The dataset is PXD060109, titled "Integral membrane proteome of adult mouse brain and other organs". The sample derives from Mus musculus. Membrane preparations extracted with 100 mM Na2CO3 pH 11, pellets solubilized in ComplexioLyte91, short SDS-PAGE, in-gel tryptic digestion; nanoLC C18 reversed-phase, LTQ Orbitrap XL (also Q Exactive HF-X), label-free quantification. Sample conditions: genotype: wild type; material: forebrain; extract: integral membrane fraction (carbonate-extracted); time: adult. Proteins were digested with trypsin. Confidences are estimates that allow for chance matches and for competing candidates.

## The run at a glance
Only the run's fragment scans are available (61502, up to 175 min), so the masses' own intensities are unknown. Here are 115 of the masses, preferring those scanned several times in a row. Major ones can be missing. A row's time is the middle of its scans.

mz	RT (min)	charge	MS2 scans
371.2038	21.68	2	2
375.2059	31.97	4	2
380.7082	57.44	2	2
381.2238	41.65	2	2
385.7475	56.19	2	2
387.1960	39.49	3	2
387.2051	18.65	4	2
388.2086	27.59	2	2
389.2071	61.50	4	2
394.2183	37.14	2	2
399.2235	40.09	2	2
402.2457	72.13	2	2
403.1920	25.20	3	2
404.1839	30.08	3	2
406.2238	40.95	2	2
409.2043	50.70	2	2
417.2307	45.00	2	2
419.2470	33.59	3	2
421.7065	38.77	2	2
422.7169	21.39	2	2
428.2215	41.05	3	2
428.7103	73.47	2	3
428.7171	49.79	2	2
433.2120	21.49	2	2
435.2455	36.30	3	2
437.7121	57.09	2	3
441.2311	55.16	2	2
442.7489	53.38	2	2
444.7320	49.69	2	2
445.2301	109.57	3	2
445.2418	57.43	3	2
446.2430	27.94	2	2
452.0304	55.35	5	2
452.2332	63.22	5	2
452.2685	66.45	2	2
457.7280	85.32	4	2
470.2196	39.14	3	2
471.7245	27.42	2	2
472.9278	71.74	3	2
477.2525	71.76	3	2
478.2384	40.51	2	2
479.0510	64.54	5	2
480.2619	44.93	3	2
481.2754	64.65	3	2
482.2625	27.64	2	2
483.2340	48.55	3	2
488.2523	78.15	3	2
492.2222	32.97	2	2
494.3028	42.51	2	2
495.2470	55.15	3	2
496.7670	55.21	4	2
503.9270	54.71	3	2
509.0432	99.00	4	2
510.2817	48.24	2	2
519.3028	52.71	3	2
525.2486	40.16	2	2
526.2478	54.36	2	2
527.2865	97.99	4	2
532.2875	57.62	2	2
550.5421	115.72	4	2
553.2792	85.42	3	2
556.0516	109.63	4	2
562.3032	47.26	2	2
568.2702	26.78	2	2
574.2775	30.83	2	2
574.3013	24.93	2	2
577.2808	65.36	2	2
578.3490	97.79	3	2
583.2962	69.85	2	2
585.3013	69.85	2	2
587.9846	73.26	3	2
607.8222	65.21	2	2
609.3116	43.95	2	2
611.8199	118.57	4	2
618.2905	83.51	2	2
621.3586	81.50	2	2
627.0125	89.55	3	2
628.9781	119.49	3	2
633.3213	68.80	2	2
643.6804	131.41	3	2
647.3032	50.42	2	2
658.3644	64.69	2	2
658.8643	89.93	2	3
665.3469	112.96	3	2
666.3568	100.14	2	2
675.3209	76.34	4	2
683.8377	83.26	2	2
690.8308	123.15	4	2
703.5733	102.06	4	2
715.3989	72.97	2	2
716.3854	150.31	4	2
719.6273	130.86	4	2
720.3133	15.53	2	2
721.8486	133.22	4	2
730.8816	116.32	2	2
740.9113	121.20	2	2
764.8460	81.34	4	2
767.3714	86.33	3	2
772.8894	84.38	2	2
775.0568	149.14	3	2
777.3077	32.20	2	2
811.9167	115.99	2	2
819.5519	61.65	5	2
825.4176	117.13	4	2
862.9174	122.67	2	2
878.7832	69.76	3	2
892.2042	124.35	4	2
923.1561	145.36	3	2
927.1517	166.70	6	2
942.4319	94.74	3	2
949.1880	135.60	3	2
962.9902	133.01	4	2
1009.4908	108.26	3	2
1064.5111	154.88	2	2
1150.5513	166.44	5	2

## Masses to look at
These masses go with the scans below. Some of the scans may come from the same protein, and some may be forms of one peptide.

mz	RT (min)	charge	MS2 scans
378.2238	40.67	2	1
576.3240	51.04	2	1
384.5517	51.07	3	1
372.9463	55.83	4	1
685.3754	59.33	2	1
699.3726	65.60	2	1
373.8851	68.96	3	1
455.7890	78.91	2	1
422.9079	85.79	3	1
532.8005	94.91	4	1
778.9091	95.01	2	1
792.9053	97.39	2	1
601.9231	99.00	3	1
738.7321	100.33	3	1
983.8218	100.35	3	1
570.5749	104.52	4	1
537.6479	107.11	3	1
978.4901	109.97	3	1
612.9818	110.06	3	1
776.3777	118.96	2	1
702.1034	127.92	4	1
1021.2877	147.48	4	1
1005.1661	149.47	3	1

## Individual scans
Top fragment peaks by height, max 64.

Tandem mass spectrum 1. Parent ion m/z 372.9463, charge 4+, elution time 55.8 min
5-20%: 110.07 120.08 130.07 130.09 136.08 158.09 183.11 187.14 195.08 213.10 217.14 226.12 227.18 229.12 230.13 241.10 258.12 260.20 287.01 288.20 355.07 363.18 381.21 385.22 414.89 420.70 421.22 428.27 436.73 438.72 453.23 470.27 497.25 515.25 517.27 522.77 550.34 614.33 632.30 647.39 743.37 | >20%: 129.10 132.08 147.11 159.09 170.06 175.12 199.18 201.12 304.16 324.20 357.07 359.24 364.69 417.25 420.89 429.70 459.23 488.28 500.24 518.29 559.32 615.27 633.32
What each peak is:
175.12 y(1) +R
304.16 y(2) +E
417.25 y(3) +I
518.29 y(4) +T
633.32 y(5) +D
381.21 y(6) 2+ +K
438.72 y(7) 2+ +D
420.89 y(10) 3+ +LRD
459.23 y(11) 3+ +D
229.12 b(2) +LD
158.09 y(1)-NH3
201.12 a(2)
385.22 int. DLR
500.24 int. DLRD
515.25 int. RDDK
Best hit: LDLRDDKDTIER
Confidence: 99%

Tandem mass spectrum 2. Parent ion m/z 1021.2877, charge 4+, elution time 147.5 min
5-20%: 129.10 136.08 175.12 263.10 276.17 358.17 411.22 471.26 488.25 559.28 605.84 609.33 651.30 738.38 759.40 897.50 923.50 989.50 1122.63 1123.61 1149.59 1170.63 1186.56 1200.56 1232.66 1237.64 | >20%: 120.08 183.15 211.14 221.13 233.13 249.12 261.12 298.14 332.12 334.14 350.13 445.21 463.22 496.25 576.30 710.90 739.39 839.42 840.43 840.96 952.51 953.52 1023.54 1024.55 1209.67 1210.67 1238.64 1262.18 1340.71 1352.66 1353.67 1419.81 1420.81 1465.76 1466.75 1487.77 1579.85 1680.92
What each peak is: -
Best hit: unassigned
Some peaks fit a peptide that may have been co-isolated: DFSLILDDVAITELSFSR, 2+, precursor 1021.03. Ions: y(1) 175.12, b(2) 263.10, b(3) 350.13, b(4) 463.22, y(4) 496.25, b(5) 576.30, y(5) 609.33, y(6) 738.38, y(7) 839.42, y(8) 952.51, y(9) 1023.54, y(11) 1237.64, y(13) 1465.76

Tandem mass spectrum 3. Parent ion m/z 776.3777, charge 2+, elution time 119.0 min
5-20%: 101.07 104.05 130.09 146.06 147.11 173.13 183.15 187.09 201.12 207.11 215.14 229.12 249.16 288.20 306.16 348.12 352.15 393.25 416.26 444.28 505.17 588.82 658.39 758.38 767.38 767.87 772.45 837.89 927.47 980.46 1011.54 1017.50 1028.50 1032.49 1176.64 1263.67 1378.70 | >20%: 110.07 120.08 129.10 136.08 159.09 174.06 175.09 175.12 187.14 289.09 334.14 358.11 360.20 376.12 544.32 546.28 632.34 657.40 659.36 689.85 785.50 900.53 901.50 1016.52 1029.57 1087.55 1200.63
What each peak is:
175.12 y(1) +R
288.20 y(2) +L
416.26 y(3) +Q
544.32 y(4) +Q
657.40 y(5) +L
785.50 y(6) +K
393.25 y(6) 2+
900.53 y(7) +D
1029.57 y(8) +E
1176.64 y(9) +F
588.82 y(9) 2+
1263.67 y(10) +S
632.34 y(10) 2+
1378.70 y(11) +D
689.85 y(11) 2+
174.06 b(1) +[+42.0106]-M
289.09 b(2) +D
376.12 b(3) +S
358.11 b(3)-H2O
505.17 b(4)-H2O
146.06 a(1)
348.12 a(3)
767.38 precursor-H2O 2+
767.87 precursor-NH3 2+
101.07 imm. Q
104.05 imm. M
120.08 imm. F
Best hit: [+42.0106]-MDSFEDKLQQLR
Confidence: 99%

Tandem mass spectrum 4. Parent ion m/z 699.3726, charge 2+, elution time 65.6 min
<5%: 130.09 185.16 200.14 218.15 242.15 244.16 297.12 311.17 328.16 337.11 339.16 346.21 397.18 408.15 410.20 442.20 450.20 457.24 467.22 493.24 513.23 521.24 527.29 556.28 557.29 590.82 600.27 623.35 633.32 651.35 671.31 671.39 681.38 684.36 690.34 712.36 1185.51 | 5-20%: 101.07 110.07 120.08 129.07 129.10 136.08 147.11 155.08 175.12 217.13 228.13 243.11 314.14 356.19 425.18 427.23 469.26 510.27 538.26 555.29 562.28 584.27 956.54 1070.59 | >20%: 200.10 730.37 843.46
What each peak is:
147.11 y(1) +K
218.15 y(2) +A
346.21 y(4) +GA
562.28 y(6) +ST[+27.9949]
633.32 y(7) +A
730.37 y(8) +P
843.46 y(9) +I
956.54 y(10) +I
1070.59 y(11) +N
129.07 b(2) +GA
200.10 b(3) +A
328.16 b(4) +Q
442.20 b(5) +N
555.29 b(6) +I
129.10 y(1)-H2O
130.09 y(1)-NH3
200.14 y(2)-H2O
457.24 y(5)-H2O
712.36 y(8)-H2O
590.82 y(12)-H2O 2+
425.18 b(5)-NH3
538.26 b(6)-NH3
651.35 b(7)-NH3
101.07 a(2)
527.29 a(6)
228.13 int. NI
243.11 int. QN
314.14 int. AQN
356.19 int. QNI
427.23 int. AQNI
513.23 int. PAST[+27.9949]GA
Best hit: GAAQNIIPAST[+27.9949]GAAK
Confidence: 60%
Alternatives: GAAQNIIPAS[+27.9949]TGAAK 30%

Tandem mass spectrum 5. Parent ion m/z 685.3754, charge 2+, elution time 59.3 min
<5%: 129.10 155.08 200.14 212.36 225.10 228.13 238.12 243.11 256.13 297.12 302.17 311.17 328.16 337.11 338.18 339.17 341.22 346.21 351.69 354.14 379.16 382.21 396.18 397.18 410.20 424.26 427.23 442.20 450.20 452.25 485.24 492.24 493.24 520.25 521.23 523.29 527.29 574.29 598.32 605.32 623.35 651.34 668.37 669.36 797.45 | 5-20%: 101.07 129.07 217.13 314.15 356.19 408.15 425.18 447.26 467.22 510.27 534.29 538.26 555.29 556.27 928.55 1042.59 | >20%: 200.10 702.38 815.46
What each peak is:
346.21 y(4)
447.26 y(5) +T
534.29 y(6) +S
605.32 y(7) +A
702.38 y(8) +P
351.69 y(8) 2+
815.46 y(9) +I
928.55 y(10) +I
1042.59 y(11) +N
129.07 b(2) +GA
200.10 b(3) +A
328.16 b(4) +Q
442.20 b(5) +N
555.29 b(6) +I
668.37 b(7) +I
129.10 y(1)-H2O
797.45 y(9)-H2O
425.18 b(5)-NH3
538.26 b(6)-NH3
651.34 b(7)-NH3
101.07 a(2)
527.29 a(6)
228.13 int. NI
238.12 int. PAS-H2O
243.11 int. QN
256.13 int. PAS
314.15 int. AQN
356.19 int. QNI
427.23 int. AQNI
485.24 int. PASTGA
Best hit: GAAQNIIPASTGAAK
Confidence: 99%

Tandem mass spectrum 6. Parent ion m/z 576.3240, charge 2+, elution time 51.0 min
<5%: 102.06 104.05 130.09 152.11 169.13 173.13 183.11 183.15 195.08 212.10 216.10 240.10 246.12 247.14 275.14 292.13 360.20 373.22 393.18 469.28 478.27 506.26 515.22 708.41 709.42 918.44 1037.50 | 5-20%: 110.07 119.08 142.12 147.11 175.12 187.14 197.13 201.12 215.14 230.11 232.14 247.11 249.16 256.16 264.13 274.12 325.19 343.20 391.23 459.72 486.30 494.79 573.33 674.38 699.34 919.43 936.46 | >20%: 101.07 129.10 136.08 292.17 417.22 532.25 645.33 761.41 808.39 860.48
What each peak is:
175.12 y(1) +R
486.30 y(4) +PLT
573.33 y(5) +S
674.38 y(6) +T
761.41 y(7) +S
860.48 y(8) +V
494.79 y(9) 2+ +K
292.17 b(2) +YK
391.23 b(3) +V
478.27 b(4) +S
469.28 y(4)-NH3
275.14 b(2)-NH3
373.22 b(3)-H2O
136.08 imm. Y
Best hit: YKVSTSPLTR
Confidence: 99%

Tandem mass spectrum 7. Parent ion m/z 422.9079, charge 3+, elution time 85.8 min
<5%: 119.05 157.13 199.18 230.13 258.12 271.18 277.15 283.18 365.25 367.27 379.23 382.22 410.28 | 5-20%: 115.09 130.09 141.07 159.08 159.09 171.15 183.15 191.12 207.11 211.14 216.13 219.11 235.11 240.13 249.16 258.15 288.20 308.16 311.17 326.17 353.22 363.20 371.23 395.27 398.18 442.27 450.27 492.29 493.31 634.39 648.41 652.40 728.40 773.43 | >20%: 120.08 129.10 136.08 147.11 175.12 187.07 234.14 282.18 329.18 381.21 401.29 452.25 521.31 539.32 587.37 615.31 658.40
What each peak is:
147.11 y(1) +K
234.14 y(2) +S
381.21 y(3) +F
452.25 y(4) +A
615.31 y(5) +Y
308.16 y(5) 2+
728.40 y(6) +L
539.32 b(5)
652.40 b(6) +L
129.10 y(1)-H2O
130.09 y(1)-NH3
216.13 y(2)-H2O
363.20 y(3)-H2O
240.13 b(2)-H2O
450.27 b(4)-H2O
521.31 b(5)-H2O
634.39 b(6)-H2O
183.15 int. PL-CO
191.12 int. AF-CO
207.11 int. YA-CO
211.14 int. PL
219.11 int. AF
235.11 int. YA
249.16 int. LY-CO
277.15 int. LY
282.18 int. PLA
395.27 int. PLAL
410.28 int. KPLA
120.08 imm. F
136.08 imm. Y
Best hit: EKPLALYAFSK
Confidence: 98%

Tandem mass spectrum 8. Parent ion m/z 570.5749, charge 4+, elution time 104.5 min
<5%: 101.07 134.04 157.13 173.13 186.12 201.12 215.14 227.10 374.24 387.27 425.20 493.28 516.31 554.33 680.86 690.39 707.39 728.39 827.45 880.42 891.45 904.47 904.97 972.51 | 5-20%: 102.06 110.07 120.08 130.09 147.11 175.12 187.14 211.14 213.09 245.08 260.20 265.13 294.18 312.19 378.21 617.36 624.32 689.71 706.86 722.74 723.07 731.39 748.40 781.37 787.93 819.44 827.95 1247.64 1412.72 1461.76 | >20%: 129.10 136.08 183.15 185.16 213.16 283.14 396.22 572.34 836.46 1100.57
What each peak is:
147.11 y(1) +K
260.20 y(2) +I
374.24 y(3) +N
572.34 y(5) +PT
972.51 y(8) +ERD
1100.57 y(9) +Q
1247.64 y(10) +F
624.32 y(10) 2+
680.86 y(11) 2+ +I
1461.76 y(12) +T
731.39 y(12) 2+
787.93 y(13) 2+ +I
836.46 y(14) 2+ +P
689.71 y(18) 3+
722.74 y(19) 3+ +V
213.16 b(2) +LV
129.10 y(1)-H2O
130.09 y(1)-NH3
554.33 y(5)-H2O
827.45 y(14)-H2O 2+
827.95 y(14)-NH3 2+
185.16 a(2)
183.15 int. PI-CO
186.12 int. GK
187.14 int. IT-CO
211.14 int. PI
213.09 int. DP
215.14 int. IT
283.14 int. N[-17.0265]GK
294.18 int. PIT-H2O
312.19 int. PIT
396.22 int. IN[-17.0265]GK
101.07 imm. Q
102.06 imm. E
120.08 imm. F
723.07 y(19) 3+ 13C
Best hit: LVIN[-17.0265]GKPITIFQERDPTNIK
Confidence: 70%

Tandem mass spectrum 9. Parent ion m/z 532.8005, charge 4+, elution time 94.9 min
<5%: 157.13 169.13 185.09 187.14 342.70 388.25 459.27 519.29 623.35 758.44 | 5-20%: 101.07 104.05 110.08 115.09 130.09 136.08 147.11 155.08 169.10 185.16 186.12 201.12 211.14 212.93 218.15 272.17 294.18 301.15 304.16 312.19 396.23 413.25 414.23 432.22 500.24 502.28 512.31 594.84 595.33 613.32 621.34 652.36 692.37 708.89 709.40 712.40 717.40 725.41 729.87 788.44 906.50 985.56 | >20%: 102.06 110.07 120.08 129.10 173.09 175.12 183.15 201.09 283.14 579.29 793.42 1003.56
What each peak is:
175.12 y(1) +R
304.16 y(2) +E
432.22 y(3) +Q
579.29 y(4) +F
692.37 y(5) +I
793.42 y(6) +T
906.50 y(7) +I
1003.56 y(8) +P
502.28 y(8) 2+
594.84 y(10) 2+ +GK
708.89 y(12) 2+ +IN[+0.9840]
201.09 b(2) +AE
500.24 b(5) +NGK
712.40 b(7) +LV
173.09 a(2)
183.15 int. PI-CO
186.12 int. GK
211.14 int. PI
294.18 int. PIT-H2O
301.15 int. N[+0.9840]GK
312.19 int. PIT
413.25 int. NGKL
414.23 int. IN[+0.9840]GK
101.07 imm. Q
102.06 imm. E
120.08 imm. F
709.40 y(12) 2+ 13C
Best hit: AENGKLVIN[+0.9840]GKPITIFQER
Confidence: 95%

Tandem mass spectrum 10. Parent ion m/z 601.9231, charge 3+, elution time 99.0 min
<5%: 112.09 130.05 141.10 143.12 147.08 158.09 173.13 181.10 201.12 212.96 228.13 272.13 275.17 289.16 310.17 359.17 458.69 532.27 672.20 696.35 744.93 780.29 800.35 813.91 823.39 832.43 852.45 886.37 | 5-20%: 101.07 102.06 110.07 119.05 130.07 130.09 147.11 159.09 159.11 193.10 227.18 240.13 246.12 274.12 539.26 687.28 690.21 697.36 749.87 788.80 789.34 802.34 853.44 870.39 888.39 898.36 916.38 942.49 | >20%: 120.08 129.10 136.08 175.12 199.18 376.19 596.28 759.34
What each peak is:
175.12 y(1) +R
289.16 y(2) +N
376.19 y(3) +S
539.26 y(4) +Y
596.28 y(5) +G
759.34 y(6) +Y
888.39 y(7) +E
227.18 b(2) +LI
802.34 b(6)
916.38 b(7) +N
158.09 y(1)-NH3
272.13 y(2)-NH3
359.17 y(3)-NH3
780.29 y(12)-H2O 2+
898.36 b(7)-H2O
199.18 a(2)
173.13 int. IS-CO
201.12 int. IS
246.12 int. SW-CO
274.12 int. SW
102.06 imm. E
112.09 imm. R-NH3
136.08 imm. Y
159.09 imm. W
Best hit: LISWYDNEYGYSNR plus an aluminium ion in place of three protons (+23.958 Da), site not determined
Confidence: 90%

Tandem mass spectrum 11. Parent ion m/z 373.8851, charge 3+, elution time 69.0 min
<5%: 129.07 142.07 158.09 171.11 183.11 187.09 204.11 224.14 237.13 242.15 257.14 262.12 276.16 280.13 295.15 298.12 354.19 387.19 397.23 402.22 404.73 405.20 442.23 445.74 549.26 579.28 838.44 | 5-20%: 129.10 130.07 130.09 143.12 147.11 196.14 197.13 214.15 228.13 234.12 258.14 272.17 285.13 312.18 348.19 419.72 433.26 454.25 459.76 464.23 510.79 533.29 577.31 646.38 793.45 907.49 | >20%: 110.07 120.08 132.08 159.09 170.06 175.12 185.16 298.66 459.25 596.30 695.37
What each peak is:
147.11 y(1) +K
276.16 y(2) +E
405.20 y(3) +E
533.29 y(4) +K
646.38 y(5) +L
793.45 y(6) +F
397.23 y(6) 2+
907.49 y(7) +N
454.25 y(7) 2+
510.79 y(8) 2+ +I
129.10 y(1)-H2O
130.09 y(1)-NH3
258.14 y(2)-H2O
387.19 y(3)-H2O
445.74 y(7)-NH3 2+
185.16 a(2)
120.08 imm. F
Best hit: VINFLKEEK
Confidence: 99%

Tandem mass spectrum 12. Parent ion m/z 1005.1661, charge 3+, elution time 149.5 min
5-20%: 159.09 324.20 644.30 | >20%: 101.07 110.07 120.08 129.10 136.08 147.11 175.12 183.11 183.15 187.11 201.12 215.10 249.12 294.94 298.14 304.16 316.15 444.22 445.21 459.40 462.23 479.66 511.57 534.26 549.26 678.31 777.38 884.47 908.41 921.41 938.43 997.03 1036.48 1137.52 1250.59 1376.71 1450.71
What each peak is:
175.12 y(1) +R
304.16 y(2) +E
462.23 y(4) +GT
549.26 y(5) +S
678.31 y(6) +E
777.38 y(7) +V
908.41 y(8) +M
1036.48 y(9) +Q
1137.52 y(10) +T
1250.59 y(11) +L
215.10 b(2) +DV
316.15 b(3) +T
534.26 b(5) +FA
938.43 b(8) +QEF
1450.71 b(13)
444.22 y(4)-H2O
298.14 b(3)-H2O
445.21 b(4)-H2O
644.30 b(6)-H2O
921.41 b(8)-NH3
187.11 a(2)
183.11 int. VT-H2O
201.12 int. VT
249.12 int. TF
101.07 imm. Q
120.08 imm. F
Best hit: DVTFAQEFINLDGISLLTQMVESGTER
Confidence: 99%

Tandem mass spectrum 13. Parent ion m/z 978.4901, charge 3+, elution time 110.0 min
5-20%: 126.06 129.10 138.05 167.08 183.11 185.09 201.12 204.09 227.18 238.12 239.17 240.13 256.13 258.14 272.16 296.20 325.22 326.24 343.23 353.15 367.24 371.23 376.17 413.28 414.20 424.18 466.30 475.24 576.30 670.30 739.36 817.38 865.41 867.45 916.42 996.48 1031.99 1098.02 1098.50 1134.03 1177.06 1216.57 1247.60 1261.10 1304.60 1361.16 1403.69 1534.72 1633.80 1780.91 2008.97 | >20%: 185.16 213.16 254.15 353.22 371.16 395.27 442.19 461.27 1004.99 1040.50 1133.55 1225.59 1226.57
What each peak is:
461.27 y(4)
576.30 y(5) +D
739.36 y(6) +Y
867.45 y(7) +K
1133.55 y(9) +HE
1247.60 y(10) +N
1403.69 y(12) +GV
1534.72 y(13) +M
1633.80 y(14) +V
2008.97 y(17) +PMF
1004.99 y(17) 2+
1040.50 y(18) 2+ +A
1098.02 y(19) 2+ +D
1177.06 y(21) 2+ +SA
1225.59 y(22) 2+ +P
1261.10 y(23) 2+ +A
1304.60 y(24) 2+ +S
1361.16 y(25) 2+ +I
213.16 b(2) +VI
326.24 b(3) +I
413.28 b(4) +S
129.10 y(1)-H2O
1031.99 y(18)-NH3 2+
1216.57 y(22)-H2O 2+
395.27 b(4)-H2O
466.30 b(5)-H2O
185.16 a(2)
167.08 int. PS-H2O
183.11 int. IS-H2O
185.09 int. PS
201.12 int. IS
227.18 int. II
238.12 int. SAP-H2O
240.13 int. EK-H2O
254.15 int. ISA-H2O
256.13 int. SAP
258.14 int. EK
272.16 int. ISA
371.16 int. PSAD
376.17 int. PMF
442.19 int. PSADA
475.24 int. PMFV
Best hit: VIISAPSADAPMFVMGVNHEKYDNSLK
Confidence: 99%

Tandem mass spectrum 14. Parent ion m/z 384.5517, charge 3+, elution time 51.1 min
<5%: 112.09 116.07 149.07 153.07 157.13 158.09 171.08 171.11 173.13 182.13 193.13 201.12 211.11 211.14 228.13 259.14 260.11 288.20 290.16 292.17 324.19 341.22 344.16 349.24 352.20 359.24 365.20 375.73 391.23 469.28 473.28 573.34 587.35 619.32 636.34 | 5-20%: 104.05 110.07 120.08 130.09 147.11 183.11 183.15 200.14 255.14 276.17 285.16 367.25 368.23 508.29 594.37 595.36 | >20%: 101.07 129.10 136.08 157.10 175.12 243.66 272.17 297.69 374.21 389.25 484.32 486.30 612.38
Same neutral mass as scan 6, at another charge and at about the same time. The peaks in common include that scan's b(2), b(3), y(1), y(4) and y(5).
What each peak is:
175.12 y(1) +R
276.17 y(2) +T
389.25 y(3) +L
486.30 y(4) +P
243.66 y(4) 2+
573.34 y(5) +S
292.17 b(2) +YK
391.23 b(3) +V
290.16 b(5) 2+ +ST
158.09 y(1)-NH3
259.14 y(2)-NH3
469.28 y(4)-NH3
374.21 b(3)-NH3
112.09 imm. R-NH3
136.08 imm. Y
Best hit: YKVSTSPLTR
Confidence: 98%

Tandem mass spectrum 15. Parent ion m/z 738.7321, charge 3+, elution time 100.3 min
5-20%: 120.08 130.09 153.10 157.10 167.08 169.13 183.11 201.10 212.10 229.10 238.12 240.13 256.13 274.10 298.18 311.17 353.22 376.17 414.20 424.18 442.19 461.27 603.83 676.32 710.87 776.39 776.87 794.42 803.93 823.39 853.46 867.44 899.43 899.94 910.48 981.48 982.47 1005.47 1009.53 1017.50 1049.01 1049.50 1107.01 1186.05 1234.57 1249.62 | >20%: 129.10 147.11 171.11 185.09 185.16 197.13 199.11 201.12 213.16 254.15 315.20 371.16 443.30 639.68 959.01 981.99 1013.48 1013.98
What each peak is:
147.11 y(1) +K
315.20 y(3) +PA
443.30 y(4) +K
603.83 y(10) 2+
710.87 y(12) 2+ +VD
803.93 y(14) 2+ +SV
853.46 y(15) 2+ +V
910.48 y(16) 2+ +N
959.01 y(17) 2+ +P
639.68 y(17) 3+
1009.53 y(18) 2+ +T
197.13 b(2) +VP
298.18 b(3) +T
129.10 y(1)-H2O
130.09 y(1)-NH3
201.12 y(2)-NH3
169.13 a(2)
311.17 int. PNV
Best hit: VPTPNVSVVDLTC[+47.9847]RLEKPAK
Confidence: 80%

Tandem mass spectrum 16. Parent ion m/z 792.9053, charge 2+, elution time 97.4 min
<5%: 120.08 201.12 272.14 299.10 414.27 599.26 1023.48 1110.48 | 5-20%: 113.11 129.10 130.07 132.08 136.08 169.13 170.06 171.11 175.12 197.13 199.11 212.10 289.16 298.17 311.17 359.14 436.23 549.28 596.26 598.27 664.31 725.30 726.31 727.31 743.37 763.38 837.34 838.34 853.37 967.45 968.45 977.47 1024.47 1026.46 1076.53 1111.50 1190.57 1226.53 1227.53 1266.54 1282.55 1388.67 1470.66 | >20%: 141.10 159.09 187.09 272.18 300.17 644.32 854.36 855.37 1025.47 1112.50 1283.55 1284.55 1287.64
What each peak is:
175.12 y(1) +R
549.28 y(4) +LTC[+57.0215]
664.31 y(5) +D
763.38 y(6) +V
977.47 y(8) +S[+27.9949]V
1076.53 y(9) +V
1190.57 y(10) +N
1287.64 y(11) +P
644.32 y(11) 2+
1388.67 y(12) +T
743.37 y(13) 2+ +P
197.13 b(2) +VP
298.17 b(3) +T
169.13 a(2)
Best hit: VPTPNVS[+27.9949]VVDLTC[+57.0215]R
Confidence: 90%

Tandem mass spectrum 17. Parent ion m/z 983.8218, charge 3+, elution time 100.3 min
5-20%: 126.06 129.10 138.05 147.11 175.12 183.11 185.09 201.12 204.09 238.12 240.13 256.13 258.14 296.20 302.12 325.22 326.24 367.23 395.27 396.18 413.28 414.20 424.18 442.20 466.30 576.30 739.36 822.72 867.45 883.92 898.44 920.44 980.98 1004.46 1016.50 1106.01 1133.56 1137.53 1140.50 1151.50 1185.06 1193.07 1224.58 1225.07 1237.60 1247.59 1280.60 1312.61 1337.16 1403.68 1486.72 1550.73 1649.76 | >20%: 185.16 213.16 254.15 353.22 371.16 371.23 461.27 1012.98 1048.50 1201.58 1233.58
Relative to scan 13, the neutral mass is about 16.00 Da heavier. Recurring here: scan 13's b(4), y(4), y(5), y(6), y(7), y(9), y(10) and y(12). Shifted by that mass, divided by the ion's charge: scan 13's y(13) to 1550.73, y(17) 2+ to 1012.98, y(18) 2+ to 1048.50, y(19) 2+ to 1106.01, y(21) 2+ to 1185.06.
What each peak is:
147.11 y(1) +K
461.27 y(4) +NSL
576.30 y(5) +D
739.36 y(6) +Y
867.45 y(7) +K
1133.56 y(9) +HE
1247.59 y(10) +N
1403.68 y(12) +GV
1550.73 y(13) +M[+15.9949]
1012.98 y(17) 2+
1048.50 y(18) 2+ +A
1106.01 y(19) 2+ +D
1185.06 y(21) 2+ +SA
1233.58 y(22) 2+ +P
1312.61 y(24) 2+ +SA
213.16 b(2) +VI
326.24 b(3) +I
413.28 b(4) +S
129.10 y(1)-H2O
1486.72 y(13)-CH4SO
980.98 y(17)-CH4SO 2+
1004.46 y(17)-NH3 2+
1016.50 y(18)-CH4SO 2+
1201.58 y(22)-CH4SO 2+
1224.58 y(22)-H2O 2+
1225.07 y(22)-NH3 2+
1280.60 y(24)-CH4SO 2+
395.27 b(4)-H2O
466.30 b(5)-H2O
185.16 a(2)
183.11 int. IS-H2O
185.09 int. PS
201.12 int. IS
238.12 int. SAP-H2O
240.13 int. EK-H2O
256.13 int. SAP
258.14 int. EK
371.16 int. PSAD
442.20 int. PSADA
Best hit: VIISAPSADAPMFVM[+15.9949]GVNHEKYDNSLK
Confidence: 95%

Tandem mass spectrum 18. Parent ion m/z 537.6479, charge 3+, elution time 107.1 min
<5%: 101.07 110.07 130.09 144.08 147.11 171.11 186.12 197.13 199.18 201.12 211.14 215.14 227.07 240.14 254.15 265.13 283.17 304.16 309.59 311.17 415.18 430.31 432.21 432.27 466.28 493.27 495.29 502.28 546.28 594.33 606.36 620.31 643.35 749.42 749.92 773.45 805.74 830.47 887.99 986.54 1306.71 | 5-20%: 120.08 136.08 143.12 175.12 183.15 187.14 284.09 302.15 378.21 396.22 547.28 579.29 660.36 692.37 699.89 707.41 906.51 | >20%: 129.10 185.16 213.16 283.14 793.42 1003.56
Relative to scan 9, the neutral mass is about 517.25 Da lighter. The peaks in common include that scan's y(1), y(2), y(4), y(5), y(6), y(7), y(8) and y(8) 2+.
What each peak is:
175.12 y(1) +R
304.16 y(2) +E
579.29 y(4) +FQ
692.37 y(5) +I
793.42 y(6) +T
906.51 y(7) +I
1003.56 y(8) +P
502.28 y(8) 2+
643.35 y(11) 2+ +N[-17.0265]GK
699.89 y(12) 2+ +I
749.42 y(13) 2+ +V
213.16 b(2) +LV
493.27 y(8)-H2O 2+
185.16 a(2)
183.15 int. PI-CO
186.12 int. GK
187.14 int. IT-CO
197.13 int. IT-H2O
211.14 int. PI
215.14 int. IT
283.14 int. N[-17.0265]GK
283.17 int. GKP
396.22 int. IN[-17.0265]GK
101.07 imm. Q
120.08 imm. F
749.92 y(13) 2+ 13C
Best hit: LVIN[-17.0265]GKPITIFQER
Confidence: 75%

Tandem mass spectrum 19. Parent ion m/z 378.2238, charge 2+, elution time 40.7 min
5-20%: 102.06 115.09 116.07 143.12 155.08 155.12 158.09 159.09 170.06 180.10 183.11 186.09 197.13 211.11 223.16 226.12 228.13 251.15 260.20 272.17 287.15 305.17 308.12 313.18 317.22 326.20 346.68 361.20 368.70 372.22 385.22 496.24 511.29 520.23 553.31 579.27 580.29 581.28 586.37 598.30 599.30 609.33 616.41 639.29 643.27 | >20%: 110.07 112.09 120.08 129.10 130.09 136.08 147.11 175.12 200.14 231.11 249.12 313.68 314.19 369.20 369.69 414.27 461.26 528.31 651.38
What each peak is:
147.11 y(1) +K
260.20 y(2) +L
317.22 y(3) +G
414.27 y(4) +P
528.31 y(5) +N
228.13 b(2) +NL
609.33 b(6)
129.10 y(1)-H2O
130.09 y(1)-NH3
511.29 y(5)-NH3
211.11 b(2)-NH3
200.14 a(2)
Best hit: NLNPGLK
Confidence: 99%

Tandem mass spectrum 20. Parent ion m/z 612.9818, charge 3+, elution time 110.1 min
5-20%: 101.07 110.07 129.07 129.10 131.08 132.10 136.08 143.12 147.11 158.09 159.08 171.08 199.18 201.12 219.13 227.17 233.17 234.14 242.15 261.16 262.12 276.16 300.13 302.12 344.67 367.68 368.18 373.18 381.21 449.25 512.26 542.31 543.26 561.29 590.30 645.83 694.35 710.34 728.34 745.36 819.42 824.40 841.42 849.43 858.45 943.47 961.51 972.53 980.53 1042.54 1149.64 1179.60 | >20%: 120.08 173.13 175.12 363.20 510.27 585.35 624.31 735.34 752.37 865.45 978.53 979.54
What each peak is:
147.11 y(1) +K
234.14 y(2) +S
381.21 y(3) +F
512.26 y(4) +M
943.47 y(8)
1042.54 y(9) +V
1179.60 y(10) +H
590.30 y(10) 2+
201.12 b(2) +SI
129.10 y(1)-H2O
363.20 y(3)-H2O
645.83 y(11)-NH3 2+
710.34 y(12)-NH3 2+
173.13 a(2)
101.07 imm. Q
110.07 imm. H
120.08 imm. F
Best hit: SITVEQHVGNIFMFSK
Confidence: 99%
Likely also present: LFNGQQGIIIQNFSTR, 3+, precursor 612.66. Ions: y(1) 175.12, b(2) 261.16, y(2) 276.16, y(4) 510.27, y(5) 624.31, b(7) 745.36, y(6) 752.37, b(8) 858.45, y(7) 865.45, y(8) 978.53

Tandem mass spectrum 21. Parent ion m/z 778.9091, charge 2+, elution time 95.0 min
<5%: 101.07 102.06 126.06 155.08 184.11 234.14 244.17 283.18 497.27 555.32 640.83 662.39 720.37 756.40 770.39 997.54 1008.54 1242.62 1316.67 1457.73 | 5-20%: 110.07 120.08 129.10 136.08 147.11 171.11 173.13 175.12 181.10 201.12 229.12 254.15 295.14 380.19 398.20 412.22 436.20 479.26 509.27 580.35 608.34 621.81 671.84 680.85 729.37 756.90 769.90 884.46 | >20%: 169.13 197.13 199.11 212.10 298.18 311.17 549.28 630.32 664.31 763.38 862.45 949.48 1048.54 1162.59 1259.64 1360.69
Compared with scan 16, this peptide measures about 27.99 Da lighter. Shared peaks include that scan's b(2), b(3), y(1), y(4), y(5) and y(6). Moved by the same mass, divided by the ion's charge: that scan's y(8) to 949.48, y(9) to 1048.54, y(10) to 1162.59, y(11) to 1259.64, y(11) 2+ to 630.32.
What each peak is:
175.12 y(1) +R
436.20 y(3) +TC[+57.0215]
549.28 y(4) +L
664.31 y(5) +D
763.38 y(6) +V
862.45 y(7) +V
949.48 y(8) +S
1048.54 y(9) +V
1162.59 y(10) +N
1259.64 y(11) +P
630.32 y(11) 2+
1360.69 y(12) +T
680.85 y(12) 2+
1457.73 y(13) +P
729.37 y(13) 2+
197.13 b(2) +VP
298.18 b(3) +T
509.27 b(5) +PN
608.34 b(6) +V
1008.54 b(10)
1242.62 y(11)-NH3
621.81 y(11)-NH3 2+
671.84 y(12)-H2O 2+
720.37 y(13)-H2O 2+
169.13 a(2)
580.35 a(6)
769.90 precursor-H2O 2+
770.39 precursor-NH3 2+
171.11 int. PT-CO
181.10 int. PT-H2O
184.11 int. PN-CO
199.11 int. PT
201.12 int. DL-CO
212.10 int. PN
229.12 int. DL
311.17 int. PNV
398.20 int. PNVS
412.22 int. TPNV
497.27 int. PNVSV
Best hit: VPTPNVSVVDLTC[+57.0215]R
Confidence: 99%

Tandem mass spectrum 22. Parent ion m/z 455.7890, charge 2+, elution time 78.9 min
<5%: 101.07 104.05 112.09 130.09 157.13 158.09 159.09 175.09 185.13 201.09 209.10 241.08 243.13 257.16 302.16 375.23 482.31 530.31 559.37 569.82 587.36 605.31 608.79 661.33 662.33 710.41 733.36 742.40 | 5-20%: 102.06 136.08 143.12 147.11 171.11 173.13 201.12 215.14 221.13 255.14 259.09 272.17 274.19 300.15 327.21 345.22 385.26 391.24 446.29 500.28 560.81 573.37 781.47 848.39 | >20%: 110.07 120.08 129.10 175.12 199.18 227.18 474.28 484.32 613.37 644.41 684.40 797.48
What each peak is:
175.12 y(1) +R
272.17 y(2) +P
385.26 y(3) +L
484.32 y(4) +V
613.37 y(5) +E
684.40 y(6) +A
797.48 y(7) +L
227.18 b(2) +IL
158.09 y(1)-NH3
255.14 y(2)-NH3
199.18 a(2)
157.13 int. LA-CO
185.13 int. LA
201.09 int. AE
300.15 int. AEV
102.06 imm. E
112.09 imm. R-NH3
Best hit: ILAEVLPR
Confidence: 99%
Likely also present: RLGFLEEKDQMEAVR, 4+, precursor 455.99. Ions: y(2) 274.19, b(3) 327.21, y(3) 345.22, b(4) 474.28, b(5) 587.36, y(5) 605.31, y(6) 733.36, y(7) 848.39

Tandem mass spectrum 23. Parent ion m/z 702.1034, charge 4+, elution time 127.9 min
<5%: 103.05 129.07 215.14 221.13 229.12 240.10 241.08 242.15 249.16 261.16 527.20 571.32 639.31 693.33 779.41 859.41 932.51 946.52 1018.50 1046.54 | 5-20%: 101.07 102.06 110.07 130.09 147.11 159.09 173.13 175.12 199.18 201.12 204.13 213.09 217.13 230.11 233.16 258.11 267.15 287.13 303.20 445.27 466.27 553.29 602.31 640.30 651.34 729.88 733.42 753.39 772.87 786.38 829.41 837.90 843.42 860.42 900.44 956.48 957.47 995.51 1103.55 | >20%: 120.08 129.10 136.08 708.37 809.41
What each peak is:
147.11 y(1) +K
204.13 y(2) +G
303.20 y(3) +V
466.27 y(4) +Y
651.34 y(6) +NA
708.37 y(7) +G
809.41 y(8) +T
956.48 y(9) +F
1103.55 y(10) +F
1018.50 y(17) 2+
258.11 b(2) +QE
129.10 y(1)-H2O
130.09 y(1)-NH3
240.10 b(2)-H2O
241.08 b(2)-NH3
639.31 b(6)-H2O
640.30 b(6)-NH3
786.38 b(13)-H2O 2+
843.42 b(14)-NH3 2+
101.07 a(1)
230.11 a(2)
233.16 int. IF-CO
242.15 int. QL
261.16 int. IF
287.13 int. TGQ
102.06 imm. E
110.07 imm. H
120.08 imm. F
136.08 imm. Y
Best hit: QETGQLLEHKFDYIFFTGNAYVGK
Confidence: 90%

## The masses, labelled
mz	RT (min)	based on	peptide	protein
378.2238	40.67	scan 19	NLNPGLK	Plcl2
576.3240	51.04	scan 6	YKVSTSPLTR	Tmx2
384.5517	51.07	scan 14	YKVSTSPLTR	Tmx2
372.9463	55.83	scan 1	LDLRDDKDTIER	Rac3
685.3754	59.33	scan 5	GAAQNIIPASTGAAK	Gapdh
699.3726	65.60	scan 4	GAAQNIIPAST[+27.9949]GAAK (site uncertain)	Gapdh
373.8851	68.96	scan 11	VINFLKEEK	Hdac11
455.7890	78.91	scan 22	ILAEVLPR	Aldh3b1
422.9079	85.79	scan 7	EKPLALYAFSK	Aldh3b1
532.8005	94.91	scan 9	AENGKLVIN[+0.9840]GKPITIFQER	Gapdh
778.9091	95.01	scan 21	VPTPNVSVVDLTC[+57.0215]R	Gapdh (or a close relative)
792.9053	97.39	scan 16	VPTPNVS[+27.9949]VVDLTC[+57.0215]R	Gapdh (or a close relative)
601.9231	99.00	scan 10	LISWYDNEYGYSNR with an aluminium ion in place of three protons (+23.958 Da); the site is not settled	Gapdh
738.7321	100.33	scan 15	VPTPNVSVVDLTC[+47.9847]RLEKPAK (uncertain)	Gapdh, if the peptide is right
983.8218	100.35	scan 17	VIISAPSADAPMFVM[+15.9949]GVNHEKYDNSLK	Gapdh
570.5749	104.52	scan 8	LVIN[-17.0265]GKPITIFQERDPTNIK (uncertain)	Gapdh, if the peptide is right
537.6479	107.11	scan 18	LVIN[-17.0265]GKPITIFQER (uncertain)	Gapdh, if the peptide is right
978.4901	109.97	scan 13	VIISAPSADAPMFVMGVNHEKYDNSLK	Gapdh
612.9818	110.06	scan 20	SITVEQHVGNIFMFSK	Tmx2
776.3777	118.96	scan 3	[+42.0106]-MDSFEDKLQQLR	Aldh3b1
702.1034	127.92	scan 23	QETGQLLEHKFDYIFFTGNAYVGK	Aldh3b1
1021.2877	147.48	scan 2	not assigned	-
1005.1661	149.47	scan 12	DVTFAQEFINLDGISLLTQMVESGTER	Elmo1

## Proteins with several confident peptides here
- Scans 3, 7, 22 and 23: 4 peptides of Aldehyde dehydrogenase family 3 member B1 (Aldh3b1, Q80VQ0). These scans cover residues 1-12, 149-156, 171-194 and 359-369 of its 468 residues.
- Scans 4, 5, 9, 10, 13, 16, 17 and 21: 5 peptides of Glyceraldehyde-3-phosphate dehydrogenase (Gapdh, P16858). These scans cover residues 60-78, 117-143, 199-213, 233-246 and 308-321 of its 333 residues. 1 of the peptides could also come from a close relative. Scans 8, 15 and 18 may belong here too.
- Scans 6, 14 and 20: 2 peptides of Thioredoxin-related transmembrane protein 2 (Tmx2, Q9D710). These scans cover residues 83-98 and 206-215 of its 295 residues.